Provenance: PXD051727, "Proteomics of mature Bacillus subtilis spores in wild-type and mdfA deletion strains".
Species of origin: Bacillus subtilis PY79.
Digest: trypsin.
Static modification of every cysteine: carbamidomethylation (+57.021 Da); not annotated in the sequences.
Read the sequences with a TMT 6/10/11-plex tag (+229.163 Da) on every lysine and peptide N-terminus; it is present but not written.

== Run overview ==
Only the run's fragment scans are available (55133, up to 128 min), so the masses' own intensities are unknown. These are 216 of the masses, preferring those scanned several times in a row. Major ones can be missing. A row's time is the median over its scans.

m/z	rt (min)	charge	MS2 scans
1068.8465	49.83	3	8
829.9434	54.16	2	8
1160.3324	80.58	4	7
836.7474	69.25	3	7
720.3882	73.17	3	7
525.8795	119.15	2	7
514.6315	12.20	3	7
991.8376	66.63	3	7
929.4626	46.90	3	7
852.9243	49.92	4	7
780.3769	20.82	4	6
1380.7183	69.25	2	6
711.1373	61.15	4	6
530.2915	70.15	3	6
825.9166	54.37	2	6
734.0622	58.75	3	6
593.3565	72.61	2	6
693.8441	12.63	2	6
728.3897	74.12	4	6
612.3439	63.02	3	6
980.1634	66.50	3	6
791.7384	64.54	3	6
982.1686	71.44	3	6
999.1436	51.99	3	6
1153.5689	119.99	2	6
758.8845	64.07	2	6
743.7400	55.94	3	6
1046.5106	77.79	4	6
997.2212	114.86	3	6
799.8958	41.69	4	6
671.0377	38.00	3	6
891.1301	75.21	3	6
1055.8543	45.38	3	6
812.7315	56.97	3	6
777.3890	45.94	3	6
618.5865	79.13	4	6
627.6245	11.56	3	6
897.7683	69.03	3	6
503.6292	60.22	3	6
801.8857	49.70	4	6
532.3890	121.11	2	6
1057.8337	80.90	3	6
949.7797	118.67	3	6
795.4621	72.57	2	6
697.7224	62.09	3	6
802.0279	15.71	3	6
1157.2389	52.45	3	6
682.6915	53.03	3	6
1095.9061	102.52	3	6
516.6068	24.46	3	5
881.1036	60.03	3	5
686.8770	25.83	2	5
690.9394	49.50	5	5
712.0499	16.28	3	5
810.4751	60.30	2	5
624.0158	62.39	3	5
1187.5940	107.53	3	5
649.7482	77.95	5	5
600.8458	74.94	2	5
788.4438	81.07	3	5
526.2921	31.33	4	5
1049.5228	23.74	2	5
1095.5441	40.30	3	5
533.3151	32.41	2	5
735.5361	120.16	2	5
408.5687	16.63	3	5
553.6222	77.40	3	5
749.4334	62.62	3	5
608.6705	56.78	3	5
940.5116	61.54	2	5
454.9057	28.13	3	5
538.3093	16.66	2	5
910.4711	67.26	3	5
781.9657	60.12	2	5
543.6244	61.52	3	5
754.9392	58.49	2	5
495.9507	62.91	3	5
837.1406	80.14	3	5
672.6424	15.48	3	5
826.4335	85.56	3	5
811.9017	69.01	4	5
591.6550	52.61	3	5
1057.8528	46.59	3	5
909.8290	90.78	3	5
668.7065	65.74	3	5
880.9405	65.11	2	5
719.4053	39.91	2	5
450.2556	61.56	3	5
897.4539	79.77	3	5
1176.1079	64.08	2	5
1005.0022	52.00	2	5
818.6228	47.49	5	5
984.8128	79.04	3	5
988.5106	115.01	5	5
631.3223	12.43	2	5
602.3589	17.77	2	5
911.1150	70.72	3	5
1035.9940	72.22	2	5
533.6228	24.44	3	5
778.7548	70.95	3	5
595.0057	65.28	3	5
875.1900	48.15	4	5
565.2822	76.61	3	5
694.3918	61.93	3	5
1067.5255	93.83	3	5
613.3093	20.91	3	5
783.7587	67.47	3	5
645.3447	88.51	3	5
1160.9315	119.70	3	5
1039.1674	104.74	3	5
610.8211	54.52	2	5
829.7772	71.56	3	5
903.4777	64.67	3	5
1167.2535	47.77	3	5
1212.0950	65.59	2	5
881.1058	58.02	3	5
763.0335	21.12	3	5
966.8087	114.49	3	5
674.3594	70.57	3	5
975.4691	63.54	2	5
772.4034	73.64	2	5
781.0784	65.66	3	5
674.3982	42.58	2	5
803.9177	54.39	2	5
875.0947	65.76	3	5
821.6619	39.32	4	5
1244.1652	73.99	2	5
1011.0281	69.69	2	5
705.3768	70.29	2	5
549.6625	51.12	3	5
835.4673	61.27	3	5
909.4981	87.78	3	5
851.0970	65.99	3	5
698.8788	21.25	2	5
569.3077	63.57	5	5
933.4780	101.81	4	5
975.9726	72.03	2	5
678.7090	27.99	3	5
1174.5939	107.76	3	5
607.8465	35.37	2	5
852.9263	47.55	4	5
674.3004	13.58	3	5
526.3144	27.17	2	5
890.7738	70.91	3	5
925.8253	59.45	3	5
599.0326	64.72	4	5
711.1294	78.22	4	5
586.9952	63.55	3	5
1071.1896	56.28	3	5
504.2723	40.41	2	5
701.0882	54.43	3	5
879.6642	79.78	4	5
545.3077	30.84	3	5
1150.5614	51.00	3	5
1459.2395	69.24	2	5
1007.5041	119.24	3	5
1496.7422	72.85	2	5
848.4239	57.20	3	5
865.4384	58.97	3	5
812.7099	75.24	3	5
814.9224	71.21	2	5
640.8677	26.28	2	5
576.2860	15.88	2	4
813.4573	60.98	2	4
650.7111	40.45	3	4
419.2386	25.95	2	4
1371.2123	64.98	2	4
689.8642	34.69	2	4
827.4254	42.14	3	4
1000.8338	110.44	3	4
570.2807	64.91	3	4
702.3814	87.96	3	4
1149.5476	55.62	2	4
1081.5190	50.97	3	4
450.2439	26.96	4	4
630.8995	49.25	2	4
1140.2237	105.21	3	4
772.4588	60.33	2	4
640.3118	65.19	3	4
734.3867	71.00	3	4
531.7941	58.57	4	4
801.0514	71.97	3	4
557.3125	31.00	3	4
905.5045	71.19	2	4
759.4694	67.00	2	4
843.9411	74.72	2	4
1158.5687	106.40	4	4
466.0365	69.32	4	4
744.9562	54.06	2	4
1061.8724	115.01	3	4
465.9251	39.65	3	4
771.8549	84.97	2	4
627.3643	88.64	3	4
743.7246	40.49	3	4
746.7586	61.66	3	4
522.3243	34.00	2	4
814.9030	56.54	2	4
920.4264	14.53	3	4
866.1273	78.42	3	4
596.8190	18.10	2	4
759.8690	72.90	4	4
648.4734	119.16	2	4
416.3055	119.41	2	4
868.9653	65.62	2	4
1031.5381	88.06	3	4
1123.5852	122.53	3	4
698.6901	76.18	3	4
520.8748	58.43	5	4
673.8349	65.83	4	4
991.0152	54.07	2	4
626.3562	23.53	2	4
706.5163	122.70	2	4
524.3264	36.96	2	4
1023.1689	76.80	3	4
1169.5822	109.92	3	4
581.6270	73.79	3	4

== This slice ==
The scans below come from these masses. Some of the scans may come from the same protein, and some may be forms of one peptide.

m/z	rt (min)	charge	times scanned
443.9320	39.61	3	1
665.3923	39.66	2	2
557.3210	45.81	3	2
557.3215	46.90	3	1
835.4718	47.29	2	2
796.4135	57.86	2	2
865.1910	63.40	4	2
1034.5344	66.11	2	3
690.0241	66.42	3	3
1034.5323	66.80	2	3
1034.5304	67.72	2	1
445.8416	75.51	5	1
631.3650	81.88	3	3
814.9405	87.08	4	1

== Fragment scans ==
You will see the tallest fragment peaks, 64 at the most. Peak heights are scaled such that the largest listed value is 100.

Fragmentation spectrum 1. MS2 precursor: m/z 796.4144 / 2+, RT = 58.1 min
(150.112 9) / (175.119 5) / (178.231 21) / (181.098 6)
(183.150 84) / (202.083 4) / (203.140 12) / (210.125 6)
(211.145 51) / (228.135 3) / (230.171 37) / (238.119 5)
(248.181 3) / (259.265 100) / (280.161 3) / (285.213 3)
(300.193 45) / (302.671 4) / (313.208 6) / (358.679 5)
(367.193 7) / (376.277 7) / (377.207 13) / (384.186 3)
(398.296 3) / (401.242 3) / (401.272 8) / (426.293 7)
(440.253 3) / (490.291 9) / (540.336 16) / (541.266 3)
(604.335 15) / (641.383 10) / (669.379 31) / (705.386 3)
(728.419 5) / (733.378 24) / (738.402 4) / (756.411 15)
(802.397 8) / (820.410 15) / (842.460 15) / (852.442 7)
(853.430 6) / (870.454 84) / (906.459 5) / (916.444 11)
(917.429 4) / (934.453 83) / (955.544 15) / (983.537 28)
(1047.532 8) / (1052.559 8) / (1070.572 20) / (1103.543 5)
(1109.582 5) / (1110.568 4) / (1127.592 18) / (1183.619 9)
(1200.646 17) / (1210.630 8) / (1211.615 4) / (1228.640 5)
Peak assignments: 203.140 y2 +LA, 300.193 y3 +P, 401.242 y4 +T, 377.207 b1 +M[+15.9949], 490.291 b2 +L, 604.335 b3 +N, 733.378 b4 +E, 820.410 b5 +S, 934.453 b6 +N, 1047.532 b7 +I, 440.253 y5-H2O, 426.293 b2-CH4SO, 540.336 b3-CH4SO, 669.379 b4-CH4SO, 756.411 b5-CH4SO, 802.397 b5-H2O, 870.454 b6-CH4SO, 916.444 b6-H2O, 917.429 b6-NH3, 983.537 b7-CH4SO, 1070.572 b8-CH4SO, 1127.592 b9-CH4SO, 1228.640 b10-CH4SO, 705.386 a4, 906.459 a6, 230.171 whole tag
Possible sequences: {"M[+15.9949]LNESNISGTPLA": "99%"}
From: Uncharacterized protein YfkD (yfkD, O34579)

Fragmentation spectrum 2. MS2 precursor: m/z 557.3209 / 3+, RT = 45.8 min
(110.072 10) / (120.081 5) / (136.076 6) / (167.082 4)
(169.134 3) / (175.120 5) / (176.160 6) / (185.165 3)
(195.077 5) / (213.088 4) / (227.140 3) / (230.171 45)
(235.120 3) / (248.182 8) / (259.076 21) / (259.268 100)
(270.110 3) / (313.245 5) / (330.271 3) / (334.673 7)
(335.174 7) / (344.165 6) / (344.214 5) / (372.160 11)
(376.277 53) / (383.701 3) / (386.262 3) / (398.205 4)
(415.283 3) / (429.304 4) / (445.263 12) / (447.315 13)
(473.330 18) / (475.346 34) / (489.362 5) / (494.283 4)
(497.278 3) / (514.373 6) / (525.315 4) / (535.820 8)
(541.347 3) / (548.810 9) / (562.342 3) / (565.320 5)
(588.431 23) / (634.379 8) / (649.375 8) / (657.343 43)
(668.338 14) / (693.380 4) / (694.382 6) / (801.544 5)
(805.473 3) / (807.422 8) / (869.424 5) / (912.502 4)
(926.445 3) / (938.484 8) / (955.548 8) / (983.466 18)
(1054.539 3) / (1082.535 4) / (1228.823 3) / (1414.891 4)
Peak assignments: 376.277 y1 +K, 475.346 y2 +V, 588.431 y3 +I, 801.544 y6 +GGV, 344.214 b1 +N, 445.263 b2 +T, 657.343 b4 +PD, 869.424 b6 +PD, 926.445 b7 +G, 983.466 b8 +G, 1082.535 b9 +V, 1054.539 a9, 270.110 internal PDG, 230.171 whole tag
Possible sequences: {"NTPDPDGGVIVK": "99%"}
From: Putative amidohydrolase YtcJ (ytcJ, O34355)

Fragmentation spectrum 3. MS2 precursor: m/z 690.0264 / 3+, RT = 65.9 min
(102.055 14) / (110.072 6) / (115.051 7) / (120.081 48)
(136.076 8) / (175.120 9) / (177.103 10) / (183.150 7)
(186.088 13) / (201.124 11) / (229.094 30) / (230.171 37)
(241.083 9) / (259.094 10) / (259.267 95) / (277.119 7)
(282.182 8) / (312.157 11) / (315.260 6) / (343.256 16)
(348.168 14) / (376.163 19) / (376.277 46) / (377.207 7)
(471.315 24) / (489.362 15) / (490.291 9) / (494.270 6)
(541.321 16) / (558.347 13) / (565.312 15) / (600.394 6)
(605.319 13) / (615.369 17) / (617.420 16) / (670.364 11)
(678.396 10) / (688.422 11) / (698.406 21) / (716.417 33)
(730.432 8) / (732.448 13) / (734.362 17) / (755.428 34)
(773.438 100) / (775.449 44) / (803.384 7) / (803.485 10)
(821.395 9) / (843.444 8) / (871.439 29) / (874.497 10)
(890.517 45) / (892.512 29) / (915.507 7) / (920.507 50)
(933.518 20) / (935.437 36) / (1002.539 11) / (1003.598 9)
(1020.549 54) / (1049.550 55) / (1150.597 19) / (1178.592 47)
Peak assignments: 175.120 y1 +R, 494.270 y4 +VGY, 565.312 y5 +A, 678.396 y6 +L, 775.449 y7 +P, 933.518 y9 +GT, 1020.549 y10 +S, 377.207 b1 +M[+15.9949], 490.291 b2 +L, 605.319 b3 +N[+0.9840], 734.362 b4 +E, 821.395 b5 +S, 935.437 b6 +N, 915.507 y9-H2O, 1002.539 y10-H2O, 541.321 b3-CH4SO, 670.364 b4-CH4SO, 803.384 b5-H2O, 871.439 b6-CH4SO, 282.182 internal PLA, 102.055 E immonium, 136.076 Y immonium, 230.171 whole tag
Possible sequences: {"M[+15.9949]LN[+0.9840]ESNISGTPLAVGYR": "99%"}
From: Uncharacterized protein YfkD (yfkD, O34579)

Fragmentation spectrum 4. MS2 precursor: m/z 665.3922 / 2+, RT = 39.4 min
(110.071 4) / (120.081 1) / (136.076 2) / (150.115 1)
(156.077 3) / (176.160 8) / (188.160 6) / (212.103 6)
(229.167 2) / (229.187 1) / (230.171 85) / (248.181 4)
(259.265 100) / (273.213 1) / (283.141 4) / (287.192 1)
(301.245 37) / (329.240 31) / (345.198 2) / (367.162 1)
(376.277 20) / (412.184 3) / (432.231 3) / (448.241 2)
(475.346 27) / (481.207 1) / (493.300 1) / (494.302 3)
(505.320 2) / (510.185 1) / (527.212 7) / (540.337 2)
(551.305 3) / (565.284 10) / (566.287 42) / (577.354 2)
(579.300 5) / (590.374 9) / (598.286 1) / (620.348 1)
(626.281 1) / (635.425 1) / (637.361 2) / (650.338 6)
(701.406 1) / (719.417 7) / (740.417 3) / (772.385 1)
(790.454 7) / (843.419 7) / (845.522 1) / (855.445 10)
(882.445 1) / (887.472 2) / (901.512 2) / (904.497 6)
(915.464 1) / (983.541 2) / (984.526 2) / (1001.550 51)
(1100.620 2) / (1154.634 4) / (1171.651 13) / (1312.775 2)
Peak assignments: 376.277 y1 +K, 475.346 y2 +V, 590.374 y3 +D, 719.417 y4 +E, 790.454 y5 +A, 904.497 y6 +N, 1001.550 y7 +P, 329.240 b1 +V, 540.337 b3 +PN, 740.417 b5 +AE, 855.445 b6 +D, 701.406 y4-H2O, 887.472 y6-NH3, 983.541 y7-H2O, 984.526 y7-NH3, 301.245 a1, 283.141 internal PNA, 412.184 internal PNAE, 527.212 internal PNAED, 626.281 internal PNAEDV, 230.171 whole tag
Possible sequences: {"VPNAEDVK": "99%"}
From: Uncharacterized protein YfkD (yfkD, O34579)

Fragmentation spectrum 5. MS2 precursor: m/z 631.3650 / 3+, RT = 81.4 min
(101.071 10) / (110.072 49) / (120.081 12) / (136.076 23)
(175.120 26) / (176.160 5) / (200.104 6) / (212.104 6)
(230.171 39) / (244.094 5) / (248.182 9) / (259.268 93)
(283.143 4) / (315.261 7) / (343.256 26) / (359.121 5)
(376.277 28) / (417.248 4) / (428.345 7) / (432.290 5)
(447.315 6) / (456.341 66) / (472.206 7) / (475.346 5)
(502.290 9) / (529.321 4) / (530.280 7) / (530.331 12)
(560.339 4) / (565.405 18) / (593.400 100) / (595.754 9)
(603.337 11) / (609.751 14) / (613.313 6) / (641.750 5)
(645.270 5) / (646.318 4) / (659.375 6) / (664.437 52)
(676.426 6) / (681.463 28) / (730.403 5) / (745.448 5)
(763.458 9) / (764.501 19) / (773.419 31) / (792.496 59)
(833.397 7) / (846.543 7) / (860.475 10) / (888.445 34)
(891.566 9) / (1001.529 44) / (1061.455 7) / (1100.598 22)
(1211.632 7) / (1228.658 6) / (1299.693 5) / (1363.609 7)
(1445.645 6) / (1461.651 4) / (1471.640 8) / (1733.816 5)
Peak assignments: 175.120 y1 +R, 417.248 y3 +IE, 530.331 y4 +L, 659.375 y5 +E, 773.419 y6 +N, 888.445 y7 +D, 1001.529 y8 +L, 1100.598 y9 +V, 1228.658 y10 +Q, 1299.693 y11 +A, 343.256 b1 +L, 456.341 b2 +I, 593.400 b3 +H, 664.437 b4 +A, 792.496 b5 +Q, 891.566 b6 +V, 560.339 b8^2 +LD, 1211.632 y10-NH3, 315.261 a1, 428.345 a2, 565.405 a3, 764.501 a5, 200.104 internal AQ, 244.094 internal NE, 359.121 internal DNE, 472.206 internal LDNE, 101.071 Q immonium, 110.072 H immonium, 230.171 whole tag
Possible sequences: {"LIHAQVLDNELIER": "99%"}
From: Putative amidohydrolase YtcJ (ytcJ, O34355)

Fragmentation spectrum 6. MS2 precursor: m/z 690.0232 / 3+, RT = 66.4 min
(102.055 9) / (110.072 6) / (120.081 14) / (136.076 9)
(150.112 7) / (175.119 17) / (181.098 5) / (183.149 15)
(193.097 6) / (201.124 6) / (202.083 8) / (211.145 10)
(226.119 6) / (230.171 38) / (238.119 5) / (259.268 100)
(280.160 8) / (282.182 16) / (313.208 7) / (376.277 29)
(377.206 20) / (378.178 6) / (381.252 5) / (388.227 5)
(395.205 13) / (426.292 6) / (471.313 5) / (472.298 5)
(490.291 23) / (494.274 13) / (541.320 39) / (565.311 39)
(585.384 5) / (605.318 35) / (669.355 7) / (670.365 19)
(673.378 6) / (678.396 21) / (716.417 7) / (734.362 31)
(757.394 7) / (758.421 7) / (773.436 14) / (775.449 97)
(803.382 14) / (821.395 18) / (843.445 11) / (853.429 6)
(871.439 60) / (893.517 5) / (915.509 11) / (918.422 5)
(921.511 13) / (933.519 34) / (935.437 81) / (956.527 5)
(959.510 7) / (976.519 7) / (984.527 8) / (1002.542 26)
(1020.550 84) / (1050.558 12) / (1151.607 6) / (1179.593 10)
The same precursor as scan 3. Recurring here: scan 3's b6, y1, y4, y5, y6, y7, y9 and y10.
Peak assignments: 175.119 y1 +R, 395.205 y3 +GY, 494.274 y4 +V, 565.311 y5 +A, 678.396 y6 +L, 775.449 y7 +P, 388.227 y7^2, 933.519 y9 +GT, 1020.550 y10 +S, 377.206 b1 +M[+15.9949], 490.291 b2 +L, 605.318 b3 +N[+0.9840], 734.362 b4 +E, 821.395 b5 +S, 935.437 b6 +N, 378.178 y3-NH3, 758.421 y7-NH3, 915.509 y9-H2O, 1002.542 y10-H2O, 426.292 b2-CH4SO, 541.320 b3-CH4SO, 670.365 b4-CH4SO, 757.394 b5-CH4SO, 803.382 b5-H2O, 871.439 b6-CH4SO, 984.527 b7-CH4SO, 183.149 internal PL-CO, 201.124 internal IS, 202.083 internal SN, 211.145 internal PL, 282.182 internal PLA, 381.252 internal PLAV, 102.055 E immonium, 136.076 Y immonium, 230.171 whole tag
Possible sequences: {"M[+15.9949]LN[+0.9840]ESNISGTPLAVGYR": "99%"}
From: Uncharacterized protein YfkD (yfkD, O34579)

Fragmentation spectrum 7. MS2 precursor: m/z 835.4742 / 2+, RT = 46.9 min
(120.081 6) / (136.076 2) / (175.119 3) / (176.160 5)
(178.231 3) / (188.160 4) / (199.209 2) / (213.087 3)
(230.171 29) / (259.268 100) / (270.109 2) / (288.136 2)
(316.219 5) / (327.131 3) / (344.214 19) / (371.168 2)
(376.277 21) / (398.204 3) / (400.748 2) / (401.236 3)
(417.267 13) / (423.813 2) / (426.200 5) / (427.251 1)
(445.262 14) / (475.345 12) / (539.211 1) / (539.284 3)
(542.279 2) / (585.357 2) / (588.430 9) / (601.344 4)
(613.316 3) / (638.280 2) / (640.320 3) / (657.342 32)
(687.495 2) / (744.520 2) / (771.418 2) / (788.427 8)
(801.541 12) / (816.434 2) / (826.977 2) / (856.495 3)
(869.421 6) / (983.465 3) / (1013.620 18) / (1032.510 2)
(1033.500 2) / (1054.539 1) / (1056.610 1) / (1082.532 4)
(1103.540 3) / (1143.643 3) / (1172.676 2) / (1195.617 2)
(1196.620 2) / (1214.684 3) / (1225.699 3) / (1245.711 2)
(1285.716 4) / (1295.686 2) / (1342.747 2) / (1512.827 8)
Same neutral mass as scan 2, at another charge. Shared peaks include scan 2's b4, b6, b8, b9, y1, y2, y3 and y6.
Peak assignments: 376.277 y1 +K, 475.345 y2 +V, 588.430 y3 +I, 687.495 y4 +V, 744.520 y5 +G, 801.541 y6 +G, 1013.620 y8 +PD, 1225.699 y10 +PD, 344.214 b1 +N, 445.262 b2 +T, 657.342 b4 +PD, 869.421 b6 +PD, 983.465 b8 +GG, 1082.532 b9 +V, 1195.617 b10 +I, 427.251 b2-H2O, 640.320 b4-NH3, 316.219 a1, 417.267 a2, 1054.539 a9, 213.087 internal PD, 270.109 internal PDG, 327.131 internal PDGG, 426.200 internal PDGGV, 539.211 internal PDPDGG, 539.284 internal PDGGVI, 230.171 whole tag, 1196.620 b10 M+1
Possible sequences: {"NTPDPDGGVIVK": "90%"}
From: Putative amidohydrolase YtcJ (ytcJ, O34355)

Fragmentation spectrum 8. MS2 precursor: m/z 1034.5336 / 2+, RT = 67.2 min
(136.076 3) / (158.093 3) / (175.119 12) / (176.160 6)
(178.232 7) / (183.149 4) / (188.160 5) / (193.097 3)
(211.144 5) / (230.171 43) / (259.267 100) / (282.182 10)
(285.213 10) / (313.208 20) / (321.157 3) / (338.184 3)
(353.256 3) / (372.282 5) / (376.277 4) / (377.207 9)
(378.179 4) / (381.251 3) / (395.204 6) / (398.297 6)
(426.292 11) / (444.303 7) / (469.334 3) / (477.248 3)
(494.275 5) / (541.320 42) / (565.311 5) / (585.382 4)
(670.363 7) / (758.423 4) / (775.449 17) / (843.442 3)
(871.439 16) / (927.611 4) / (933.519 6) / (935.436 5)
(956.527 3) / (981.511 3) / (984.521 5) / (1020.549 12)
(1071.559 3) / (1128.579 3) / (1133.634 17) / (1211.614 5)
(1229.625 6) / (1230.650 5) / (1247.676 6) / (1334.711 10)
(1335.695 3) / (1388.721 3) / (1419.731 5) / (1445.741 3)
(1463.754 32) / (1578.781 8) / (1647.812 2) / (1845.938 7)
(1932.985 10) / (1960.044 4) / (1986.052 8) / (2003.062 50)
The same neutral mass as scan 3, at another charge. The peaks in common include scan 3's b1, b6, y1, y4, y5, y7, y9 and y10.
Peak assignments: 175.119 y1 +R, 338.184 y2 +Y, 395.204 y3 +G, 494.275 y4 +V, 565.311 y5 +A, 775.449 y7 +PL, 933.519 y9 +GT, 1020.549 y10 +S, 1133.634 y11 +I, 1247.676 y12 +N, 1334.711 y13 +S, 1463.754 y14 +E, 1578.781 y15 +N[+0.9840], 377.207 b1 +M[+15.9949], 935.436 b6, 158.093 y1-NH3, 321.157 y2-NH3, 378.179 y3-NH3, 477.248 y4-NH3, 758.423 y7-NH3, 1230.650 y12-NH3, 1445.741 y14-H2O, 426.292 b2-CH4SO, 541.320 b3-CH4SO, 670.363 b4-CH4SO, 871.439 b6-CH4SO, 984.521 b7-CH4SO, 1071.559 b8-CH4SO, 1128.579 b9-CH4SO, 1229.625 b10-CH4SO, 282.182 internal PLA, 381.251 internal PLAV, 136.076 Y immonium, 230.171 whole tag
Possible sequences: {"M[+15.9949]LN[+0.9840]ESNISGTPLAVGYR": "99%"}
From: Uncharacterized protein YfkD (yfkD, O34579)

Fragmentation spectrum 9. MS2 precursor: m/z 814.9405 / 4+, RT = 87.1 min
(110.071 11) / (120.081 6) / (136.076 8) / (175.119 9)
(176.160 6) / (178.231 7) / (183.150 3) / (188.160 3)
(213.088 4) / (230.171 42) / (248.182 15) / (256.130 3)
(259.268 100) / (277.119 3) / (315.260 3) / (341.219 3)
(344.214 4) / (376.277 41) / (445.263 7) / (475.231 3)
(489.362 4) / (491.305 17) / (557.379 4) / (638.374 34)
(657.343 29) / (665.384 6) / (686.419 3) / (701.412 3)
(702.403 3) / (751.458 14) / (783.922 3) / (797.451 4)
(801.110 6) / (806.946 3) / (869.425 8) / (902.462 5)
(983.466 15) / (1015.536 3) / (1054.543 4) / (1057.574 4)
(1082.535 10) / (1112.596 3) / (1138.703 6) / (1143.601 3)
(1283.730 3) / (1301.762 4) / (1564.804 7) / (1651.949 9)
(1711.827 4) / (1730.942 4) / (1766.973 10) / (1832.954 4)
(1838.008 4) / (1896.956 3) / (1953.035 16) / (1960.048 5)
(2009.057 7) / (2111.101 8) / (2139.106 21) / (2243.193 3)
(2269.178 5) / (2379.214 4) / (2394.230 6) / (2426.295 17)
Compared with scan 2, the neutral mass is about 1586.79 Da heavier. The peaks in common include scan 2's b1, b2, b4, b6, b8, b9 and y1.
Peak assignments: 376.277 y1 +K, 491.305 y2 +D, 638.374 y3 +F, 751.458 y4 +L, 344.214 b1 +N, 445.263 b2 +T, 657.343 b4 +PD, 869.425 b6 +PD, 983.466 b8 +GG, 1082.535 b9 +V, 1651.949 b12 +IVK, 1766.973 b13 +D, 1838.008 b14 +A, 1054.543 a9, 256.130 internal PTG, 120.081 F immonium, 230.171 whole tag
Possible sequences: {"NTPDPDGGVIVKDANGEPTGLLFDK": "90%"}
From: Putative amidohydrolase YtcJ (ytcJ, O34355)

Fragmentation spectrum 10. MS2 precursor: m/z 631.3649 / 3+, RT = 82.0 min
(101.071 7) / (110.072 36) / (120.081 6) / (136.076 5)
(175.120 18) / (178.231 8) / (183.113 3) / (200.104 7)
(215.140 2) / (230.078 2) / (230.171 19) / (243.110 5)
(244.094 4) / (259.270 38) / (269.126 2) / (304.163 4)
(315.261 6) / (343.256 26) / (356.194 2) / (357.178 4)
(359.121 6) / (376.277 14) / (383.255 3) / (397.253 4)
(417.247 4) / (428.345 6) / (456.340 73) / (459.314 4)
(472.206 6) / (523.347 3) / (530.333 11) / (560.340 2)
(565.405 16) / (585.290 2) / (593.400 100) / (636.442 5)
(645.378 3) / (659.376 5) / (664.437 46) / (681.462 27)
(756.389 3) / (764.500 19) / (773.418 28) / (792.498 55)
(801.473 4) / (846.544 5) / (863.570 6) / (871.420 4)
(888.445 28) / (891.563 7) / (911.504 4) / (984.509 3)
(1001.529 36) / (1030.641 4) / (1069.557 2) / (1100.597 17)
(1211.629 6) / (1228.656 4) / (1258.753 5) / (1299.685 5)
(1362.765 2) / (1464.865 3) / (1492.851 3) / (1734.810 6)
The same precursor as scan 5. Recurring here: scan 5's y4, y5, y6, y7, y8, y9, y10 and y11.
Peak assignments: 175.120 y1 +R, 304.163 y2 +E, 417.247 y3 +I, 530.333 y4 +L, 659.376 y5 +E, 773.418 y6 +N, 888.445 y7 +D, 1001.529 y8 +L, 1100.597 y9 +V, 1228.656 y10 +Q, 1299.685 y11 +A, 343.256 b1 +L, 456.340 b2 +I, 593.400 b3 +H, 664.437 b4 +A, 792.498 b5 +Q, 891.563 b6 +V, 560.340 b8^2 +LD, 1362.765 b10 +NE, 756.389 y6-NH3, 871.420 y7-NH3, 984.509 y8-NH3, 1211.629 y10-NH3, 315.261 a1, 428.345 a2, 565.405 a3, 636.442 a4, 764.500 a5, 863.570 a6, 200.104 internal AQ, 230.078 internal DN, 244.094 internal NE, 357.178 internal NEL, 359.121 internal DNE, 472.206 internal LDNE, 101.071 Q immonium, 110.072 H immonium, 230.171 whole tag
Possible sequences: {"LIHAQVLDNELIER": "99%"}
From: Putative amidohydrolase YtcJ (ytcJ, O34355)

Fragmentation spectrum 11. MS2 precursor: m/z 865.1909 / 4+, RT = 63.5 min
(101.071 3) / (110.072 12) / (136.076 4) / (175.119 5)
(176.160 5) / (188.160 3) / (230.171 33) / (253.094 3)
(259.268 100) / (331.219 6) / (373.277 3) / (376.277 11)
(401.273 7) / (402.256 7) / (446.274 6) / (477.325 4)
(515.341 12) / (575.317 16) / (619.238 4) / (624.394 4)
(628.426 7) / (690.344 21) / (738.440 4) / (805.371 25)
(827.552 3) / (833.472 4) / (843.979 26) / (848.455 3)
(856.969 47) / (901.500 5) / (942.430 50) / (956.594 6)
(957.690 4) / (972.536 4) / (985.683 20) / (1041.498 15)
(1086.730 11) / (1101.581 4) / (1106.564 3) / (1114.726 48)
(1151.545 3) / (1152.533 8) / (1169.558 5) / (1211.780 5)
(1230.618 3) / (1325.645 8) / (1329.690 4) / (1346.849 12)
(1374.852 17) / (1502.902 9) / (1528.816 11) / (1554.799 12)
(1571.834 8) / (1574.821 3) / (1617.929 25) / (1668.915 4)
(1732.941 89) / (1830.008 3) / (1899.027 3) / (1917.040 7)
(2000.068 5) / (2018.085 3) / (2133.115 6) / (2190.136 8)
Peak assignments: 175.119 y1 +R, 446.274 y4 +TLG, 575.317 y5 +E, 690.344 y6 +D, 805.371 y7 +D, 942.430 y8 +H, 1041.498 y9 +V, 1169.558 y10 +Q, 1325.645 y12 +GV, 331.219 b1 +T, 402.256 b2 +A, 515.341 b3 +L, 628.426 b4 +L, 985.683 b5 +K, 1114.726 b6 +E, 1211.780 b7 +P, 1374.852 b8 +Y, 1502.902 b9 +Q, 1617.929 b10 +D, 1830.008 b12 +DP, 1917.040 b13 +S, 2018.085 b14 +T, 2133.115 b15 +N[+0.9840], 2190.136 b16 +G, 1151.545 y10-H2O, 1152.533 y10-NH3, 1899.027 b13-H2O, 2000.068 b14-H2O, 957.690 a5, 1086.730 a6, 1346.849 a8, 253.094 internal HD, 619.238 internal PYQDD, 101.071 Q immonium, 110.072 H immonium, 136.076 Y immonium, 230.171 whole tag
Possible sequences: {"TALLKEPYQDDPSTN[+0.9840]GVQVHDDETLGR": "90%"}
From: Putative amidohydrolase YtcJ (ytcJ, O34355)

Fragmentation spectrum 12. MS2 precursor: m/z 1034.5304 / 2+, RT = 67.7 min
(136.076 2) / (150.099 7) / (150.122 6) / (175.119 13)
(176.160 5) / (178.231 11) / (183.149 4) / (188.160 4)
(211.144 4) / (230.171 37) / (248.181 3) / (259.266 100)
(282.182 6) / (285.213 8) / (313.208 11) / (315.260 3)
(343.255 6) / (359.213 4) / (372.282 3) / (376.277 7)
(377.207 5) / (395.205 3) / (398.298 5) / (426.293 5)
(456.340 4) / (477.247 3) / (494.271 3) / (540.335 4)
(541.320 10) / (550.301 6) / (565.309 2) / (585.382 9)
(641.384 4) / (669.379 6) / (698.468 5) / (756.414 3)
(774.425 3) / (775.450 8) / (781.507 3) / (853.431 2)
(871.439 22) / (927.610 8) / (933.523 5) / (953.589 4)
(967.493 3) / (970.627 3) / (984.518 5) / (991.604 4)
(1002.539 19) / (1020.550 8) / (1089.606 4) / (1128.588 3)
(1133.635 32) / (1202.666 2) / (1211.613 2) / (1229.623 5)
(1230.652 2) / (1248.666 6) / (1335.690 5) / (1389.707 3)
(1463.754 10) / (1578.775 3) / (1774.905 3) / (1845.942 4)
The same neutral mass as scan 6, in a different charge state. A modification may sit on another residue here, which would move the fragments between the two sites. Shared peaks include that scan's b1, y1, y3, y4, y5, y7, y9 and y10.
Peak assignments: 175.119 y1 +R, 395.205 y3 +GY, 494.271 y4 +V, 565.309 y5 +A, 775.450 y7 +PL, 933.523 y9 +GT, 1020.550 y10 +S, 1133.635 y11 +I, 1248.666 y12 +N[+0.9840], 1335.690 y13 +S, 1578.775 y15 +NE, 377.207 b1 +M[+15.9949], 477.247 y4-NH3, 1002.539 y10-H2O, 1230.652 y12-H2O, 426.293 b2-CH4SO, 540.335 b3-CH4SO, 669.379 b4-CH4SO, 756.414 b5-CH4SO, 871.439 b6-CH4SO, 984.518 b7-CH4SO, 1229.623 b10-CH4SO, 282.182 internal PLA, 136.076 Y immonium, 230.171 whole tag
Possible sequences: {"M[+15.9949]LNESN[+0.9840]ISGTPLAVGYR": "90%", "M[+15.9949]LN[+0.9840]ESNISGTPLAVGYR": "5%"}
Localization is not certain.
From: Uncharacterized protein YfkD (yfkD, O34579)

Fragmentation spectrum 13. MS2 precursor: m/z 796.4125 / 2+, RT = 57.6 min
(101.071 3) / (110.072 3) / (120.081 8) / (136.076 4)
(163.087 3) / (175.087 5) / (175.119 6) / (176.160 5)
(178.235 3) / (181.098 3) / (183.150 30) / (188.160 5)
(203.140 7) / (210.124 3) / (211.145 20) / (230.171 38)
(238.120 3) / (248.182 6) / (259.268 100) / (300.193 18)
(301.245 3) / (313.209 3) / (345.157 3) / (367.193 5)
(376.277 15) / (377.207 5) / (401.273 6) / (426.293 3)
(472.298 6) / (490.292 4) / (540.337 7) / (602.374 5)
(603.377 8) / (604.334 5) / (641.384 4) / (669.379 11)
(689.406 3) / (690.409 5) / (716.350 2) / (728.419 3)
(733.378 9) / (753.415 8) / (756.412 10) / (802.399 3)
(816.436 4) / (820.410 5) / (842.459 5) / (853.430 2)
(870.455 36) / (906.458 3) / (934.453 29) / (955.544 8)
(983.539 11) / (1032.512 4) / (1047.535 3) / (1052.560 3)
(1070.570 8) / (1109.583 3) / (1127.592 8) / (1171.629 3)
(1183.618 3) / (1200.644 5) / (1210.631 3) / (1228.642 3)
The same precursor as scan 1. The peaks in common include scan 1's b2, b3, b4, b5, b6, b7, y2 and y3.
Peak assignments: 203.140 y2 +LA, 300.193 y3 +P, 377.207 b1 +M[+15.9949], 490.292 b2 +L, 604.334 b3 +N, 733.378 b4 +E, 820.410 b5 +S, 934.453 b6 +N, 1047.535 b7 +I, 426.293 b2-CH4SO, 540.337 b3-CH4SO, 669.379 b4-CH4SO, 716.350 b4-NH3, 756.412 b5-CH4SO, 802.399 b5-H2O, 870.455 b6-CH4SO, 983.539 b7-CH4SO, 1070.570 b8-CH4SO, 1127.592 b9-CH4SO, 1228.642 b10-CH4SO, 906.458 a6, 230.171 whole tag
Possible sequences: {"M[+15.9949]LNESNISGTPLA": "99%"}
From: Uncharacterized protein YfkD (yfkD, O34579)

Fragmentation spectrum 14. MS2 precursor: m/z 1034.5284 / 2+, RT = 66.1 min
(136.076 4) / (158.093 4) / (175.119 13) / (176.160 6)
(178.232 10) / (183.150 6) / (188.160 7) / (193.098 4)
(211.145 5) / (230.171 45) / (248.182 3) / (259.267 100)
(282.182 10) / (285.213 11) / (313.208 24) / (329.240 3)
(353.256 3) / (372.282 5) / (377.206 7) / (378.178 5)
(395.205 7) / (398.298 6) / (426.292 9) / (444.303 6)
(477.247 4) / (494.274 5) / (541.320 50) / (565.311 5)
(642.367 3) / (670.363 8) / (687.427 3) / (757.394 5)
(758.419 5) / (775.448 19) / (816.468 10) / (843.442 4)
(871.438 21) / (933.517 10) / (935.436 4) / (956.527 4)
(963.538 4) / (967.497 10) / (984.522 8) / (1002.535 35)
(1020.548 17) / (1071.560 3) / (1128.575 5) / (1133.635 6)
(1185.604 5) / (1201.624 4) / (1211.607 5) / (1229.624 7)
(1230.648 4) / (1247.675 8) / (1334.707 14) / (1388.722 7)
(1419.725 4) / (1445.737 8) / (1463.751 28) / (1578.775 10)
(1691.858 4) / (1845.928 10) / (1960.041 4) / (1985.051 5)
Same precursor as scan 12, but 2 min earlier. A modification may sit on another residue here, which would move the fragments between the two sites. Recurring here: that scan's y3, y4, y5, y7, y9, y10, y11 and y15.
Peak assignments: 175.119 y1 +R, 395.205 y3 +GY, 494.274 y4 +V, 565.311 y5 +A, 775.448 y7 +PL, 933.517 y9 +GT, 1020.548 y10 +S, 1133.635 y11 +I, 1247.675 y12 +N, 1334.707 y13 +S, 1463.751 y14 +E, 1578.775 y15 +N[+0.9840], 1691.858 y16 +L, 377.206 b1 +M[+15.9949], 935.436 b6, 158.093 y1-NH3, 378.178 y3-NH3, 477.247 y4-NH3, 758.419 y7-NH3, 1002.535 y10-H2O, 1230.648 y12-NH3, 1445.737 y14-H2O, 426.292 b2-CH4SO, 541.320 b3-CH4SO, 670.363 b4-CH4SO, 757.394 b5-CH4SO, 871.438 b6-CH4SO, 984.522 b7-CH4SO, 1071.560 b8-CH4SO, 1128.575 b9-CH4SO, 1229.624 b10-CH4SO, 282.182 internal PLA, 136.076 Y immonium, 230.171 whole tag
Possible sequences: {"M[+15.9949]LN[+0.9840]ESNISGTPLAVGYR": "99%"}
From: Uncharacterized protein YfkD (yfkD, O34579)

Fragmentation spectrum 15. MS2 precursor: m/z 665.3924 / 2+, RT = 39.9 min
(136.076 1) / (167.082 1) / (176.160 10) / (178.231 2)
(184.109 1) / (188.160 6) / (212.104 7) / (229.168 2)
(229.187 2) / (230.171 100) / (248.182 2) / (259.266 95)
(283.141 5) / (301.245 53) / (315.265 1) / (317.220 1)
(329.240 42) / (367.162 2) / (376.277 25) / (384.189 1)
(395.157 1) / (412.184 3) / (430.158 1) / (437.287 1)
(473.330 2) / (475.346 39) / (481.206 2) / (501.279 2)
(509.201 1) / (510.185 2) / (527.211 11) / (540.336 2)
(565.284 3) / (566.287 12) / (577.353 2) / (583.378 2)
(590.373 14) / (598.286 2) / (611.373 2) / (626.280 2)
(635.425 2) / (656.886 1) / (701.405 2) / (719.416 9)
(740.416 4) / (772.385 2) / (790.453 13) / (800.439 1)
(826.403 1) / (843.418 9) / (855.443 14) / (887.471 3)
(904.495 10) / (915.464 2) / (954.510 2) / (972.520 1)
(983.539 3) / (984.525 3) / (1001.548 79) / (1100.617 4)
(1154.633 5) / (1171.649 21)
The same precursor as scan 4. The peaks in common include scan 4's b6, y1, y2, y3, y4, y5, y6 and y7.
Peak assignments: 376.277 y1 +K, 475.346 y2 +V, 590.373 y3 +D, 719.416 y4 +E, 790.453 y5 +A, 904.495 y6 +N, 1001.548 y7 +P, 501.279 y7^2, 329.240 b1 +V, 540.336 b3 +PN, 611.373 b4 +A, 740.416 b5 +E, 855.443 b6 +D, 954.510 b7 +V, 701.405 y4-H2O, 887.471 y6-NH3, 983.539 y7-H2O, 984.525 y7-NH3, 301.245 a1, 583.378 a4, 656.886 precursor-NH3^2, 184.109 internal PN-CO, 212.104 internal PN, 283.141 internal PNA, 412.184 internal PNAE, 430.158 internal NAED, 527.211 internal PNAED, 626.280 internal PNAEDV, 230.171 whole tag
Possible sequences: {"VPNAEDVK": "99%"}
From: Uncharacterized protein YfkD (yfkD, O34579)

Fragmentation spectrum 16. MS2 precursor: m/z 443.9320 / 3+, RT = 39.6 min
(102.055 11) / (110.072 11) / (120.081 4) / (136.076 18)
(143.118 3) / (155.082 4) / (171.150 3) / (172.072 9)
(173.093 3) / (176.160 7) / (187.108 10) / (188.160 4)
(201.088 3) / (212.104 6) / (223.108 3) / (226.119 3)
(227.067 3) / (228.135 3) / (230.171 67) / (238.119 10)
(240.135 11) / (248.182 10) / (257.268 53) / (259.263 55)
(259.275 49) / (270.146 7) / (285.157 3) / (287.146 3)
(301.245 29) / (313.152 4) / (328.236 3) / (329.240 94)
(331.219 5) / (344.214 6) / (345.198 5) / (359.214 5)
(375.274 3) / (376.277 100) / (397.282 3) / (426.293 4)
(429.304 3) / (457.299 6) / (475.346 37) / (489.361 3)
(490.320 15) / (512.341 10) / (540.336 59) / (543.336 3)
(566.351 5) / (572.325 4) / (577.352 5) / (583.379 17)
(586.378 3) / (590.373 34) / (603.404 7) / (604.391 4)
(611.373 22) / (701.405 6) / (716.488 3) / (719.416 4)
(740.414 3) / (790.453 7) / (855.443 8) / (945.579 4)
Same neutral mass as scan 15, at another charge and at about the same time. The peaks in common include that scan's b4, b5, b6, y1, y2, y3, y4 and y5.
Peak assignments: 376.277 y1 +K, 475.346 y2 +V, 590.373 y3 +D, 719.416 y4 +E, 790.453 y5 +A, 329.240 b1 +V, 426.293 b2 +P, 540.336 b3 +N, 611.373 b4 +A, 740.414 b5 +E, 855.443 b6 +D, 701.405 y4-H2O, 301.245 a1, 512.341 a3, 583.379 a4, 173.093 internal AE-CO, 201.088 internal AE, 212.104 internal PN, 102.055 E immonium, 230.171 whole tag
Possible sequences: {"VPNAEDVK": "99%"}
From: Uncharacterized protein YfkD (yfkD, O34579)

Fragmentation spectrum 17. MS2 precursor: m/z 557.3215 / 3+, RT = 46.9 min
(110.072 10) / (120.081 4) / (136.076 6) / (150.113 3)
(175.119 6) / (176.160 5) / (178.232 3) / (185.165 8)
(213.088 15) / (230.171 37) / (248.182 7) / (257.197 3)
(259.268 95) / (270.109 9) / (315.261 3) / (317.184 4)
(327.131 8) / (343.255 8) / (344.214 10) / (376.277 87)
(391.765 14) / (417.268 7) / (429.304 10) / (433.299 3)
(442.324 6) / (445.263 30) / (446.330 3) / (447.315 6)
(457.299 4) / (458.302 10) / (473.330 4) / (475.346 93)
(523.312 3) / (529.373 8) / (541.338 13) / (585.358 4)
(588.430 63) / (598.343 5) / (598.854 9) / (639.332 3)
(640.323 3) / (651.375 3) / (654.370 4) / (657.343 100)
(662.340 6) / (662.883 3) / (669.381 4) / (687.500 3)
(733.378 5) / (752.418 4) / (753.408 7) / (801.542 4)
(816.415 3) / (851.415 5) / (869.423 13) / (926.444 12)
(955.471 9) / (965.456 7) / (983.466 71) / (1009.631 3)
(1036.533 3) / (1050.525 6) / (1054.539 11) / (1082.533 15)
Same precursor as scan 2. The peaks in common include that scan's b6, b7, b8, b9, y1, y2, y3 and y6.
Peak assignments: 376.277 y1 +K, 475.346 y2 +V, 588.430 y3 +I, 687.500 y4 +V, 801.542 y6 +GG, 344.214 b1 +N, 445.263 b2 +T, 657.343 b4 +PD, 869.423 b6 +PD, 926.444 b7 +G, 983.466 b8 +G, 1082.533 b9 +V, 639.332 b4-H2O, 640.323 b4-NH3, 851.415 b6-H2O, 965.456 b8-H2O, 417.268 a2, 955.471 a8, 1054.539 a9, 213.088 internal PD, 270.109 internal PDG, 327.131 internal PDGG, 230.171 whole tag
Possible sequences: {"NTPDPDGGVIVK": "99%"}
From: Putative amidohydrolase YtcJ (ytcJ, O34355)

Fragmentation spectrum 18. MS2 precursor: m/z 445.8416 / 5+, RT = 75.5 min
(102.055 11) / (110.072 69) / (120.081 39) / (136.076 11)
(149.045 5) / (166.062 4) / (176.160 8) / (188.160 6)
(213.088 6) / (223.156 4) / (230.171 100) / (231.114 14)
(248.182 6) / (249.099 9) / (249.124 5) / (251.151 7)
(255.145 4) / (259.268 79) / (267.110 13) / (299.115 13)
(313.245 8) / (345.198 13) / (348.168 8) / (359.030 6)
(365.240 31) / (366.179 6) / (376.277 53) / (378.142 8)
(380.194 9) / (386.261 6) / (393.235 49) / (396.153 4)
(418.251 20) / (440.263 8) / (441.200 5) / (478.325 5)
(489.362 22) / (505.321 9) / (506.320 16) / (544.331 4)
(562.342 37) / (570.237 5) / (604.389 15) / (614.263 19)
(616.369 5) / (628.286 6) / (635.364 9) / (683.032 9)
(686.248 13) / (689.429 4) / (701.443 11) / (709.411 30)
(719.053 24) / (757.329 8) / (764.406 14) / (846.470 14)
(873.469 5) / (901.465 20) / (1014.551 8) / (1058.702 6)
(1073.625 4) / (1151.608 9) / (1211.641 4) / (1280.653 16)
Peak assignments: 376.277 y1 +K, 505.321 y2 +E, 562.342 y3 +G, 709.411 y4 +F, 846.470 y5 +H, 1211.641 y8 +HEV, 393.235 b1 +Y, 506.320 b2 +L, 635.364 b3 +E, 764.406 b4 +E, 901.465 b5 +H, 1014.551 b6 +L, 1151.608 b7 +H, 1280.653 b8 +E, 544.331 y3-H2O, 365.240 a1, 478.325 a2, 873.469 a5, 223.156 internal HL-CO, 249.099 internal EH-H2O, 251.151 internal HL, 267.110 internal EH, 348.168 internal HEV-H2O, 366.179 internal HEV, 378.142 internal EEH-H2O, 380.194 internal EHL, 396.153 internal EEH, 102.055 E immonium, 110.072 H immonium, 120.081 F immonium, 136.076 Y immonium, 230.171 whole tag
Possible sequences: {"YLEEHLHEVHFGEK": "99%"}
From: Cell cycle regulator CcrZ (ccrZ, C0SPC1)

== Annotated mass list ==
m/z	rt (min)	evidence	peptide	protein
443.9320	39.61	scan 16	VPNAEDVK	yfkD
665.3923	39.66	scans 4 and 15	VPNAEDVK	yfkD
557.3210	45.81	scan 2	NTPDPDGGVIVK	ytcJ
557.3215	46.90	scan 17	NTPDPDGGVIVK	ytcJ
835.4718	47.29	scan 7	NTPDPDGGVIVK	ytcJ
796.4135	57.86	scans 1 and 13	M[+15.9949]LNESNISGTPLA	yfkD
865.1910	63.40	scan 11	TALLKEPYQDDPSTN[+0.9840]GVQVHDDETLGR	ytcJ
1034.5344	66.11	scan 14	M[+15.9949]LN[+0.9840]ESNISGTPLAVGYR	yfkD
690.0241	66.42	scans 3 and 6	M[+15.9949]LN[+0.9840]ESNISGTPLAVGYR	yfkD
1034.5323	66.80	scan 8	M[+15.9949]LN[+0.9840]ESNISGTPLAVGYR	yfkD
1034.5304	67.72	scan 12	M[+15.9949]LNESN[+0.9840]ISGTPLAVGYR (site uncertain)	yfkD
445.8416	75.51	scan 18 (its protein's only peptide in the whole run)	YLEEHLHEVHFGEK	ccrZ (rests on one peptide)
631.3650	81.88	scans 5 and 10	LIHAQVLDNELIER	ytcJ
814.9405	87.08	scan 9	NTPDPDGGVIVKDANGEPTGLLFDK	ytcJ

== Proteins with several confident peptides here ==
- Scans 1, 3, 4, 6, 8, 12, 13, 14, 15 and 16: 3 peptides of Uncharacterized protein YfkD (yfkD, O34579). These scans cover residues 80-96 and 156-163 of its 264 residues.
- Scans 2, 5, 7, 9, 10, 11 and 17: 4 peptides of Putative amidohydrolase YtcJ (ytcJ, O34355). These scans cover residues 162-186, 293-319 and 361-374 of its 529 residues.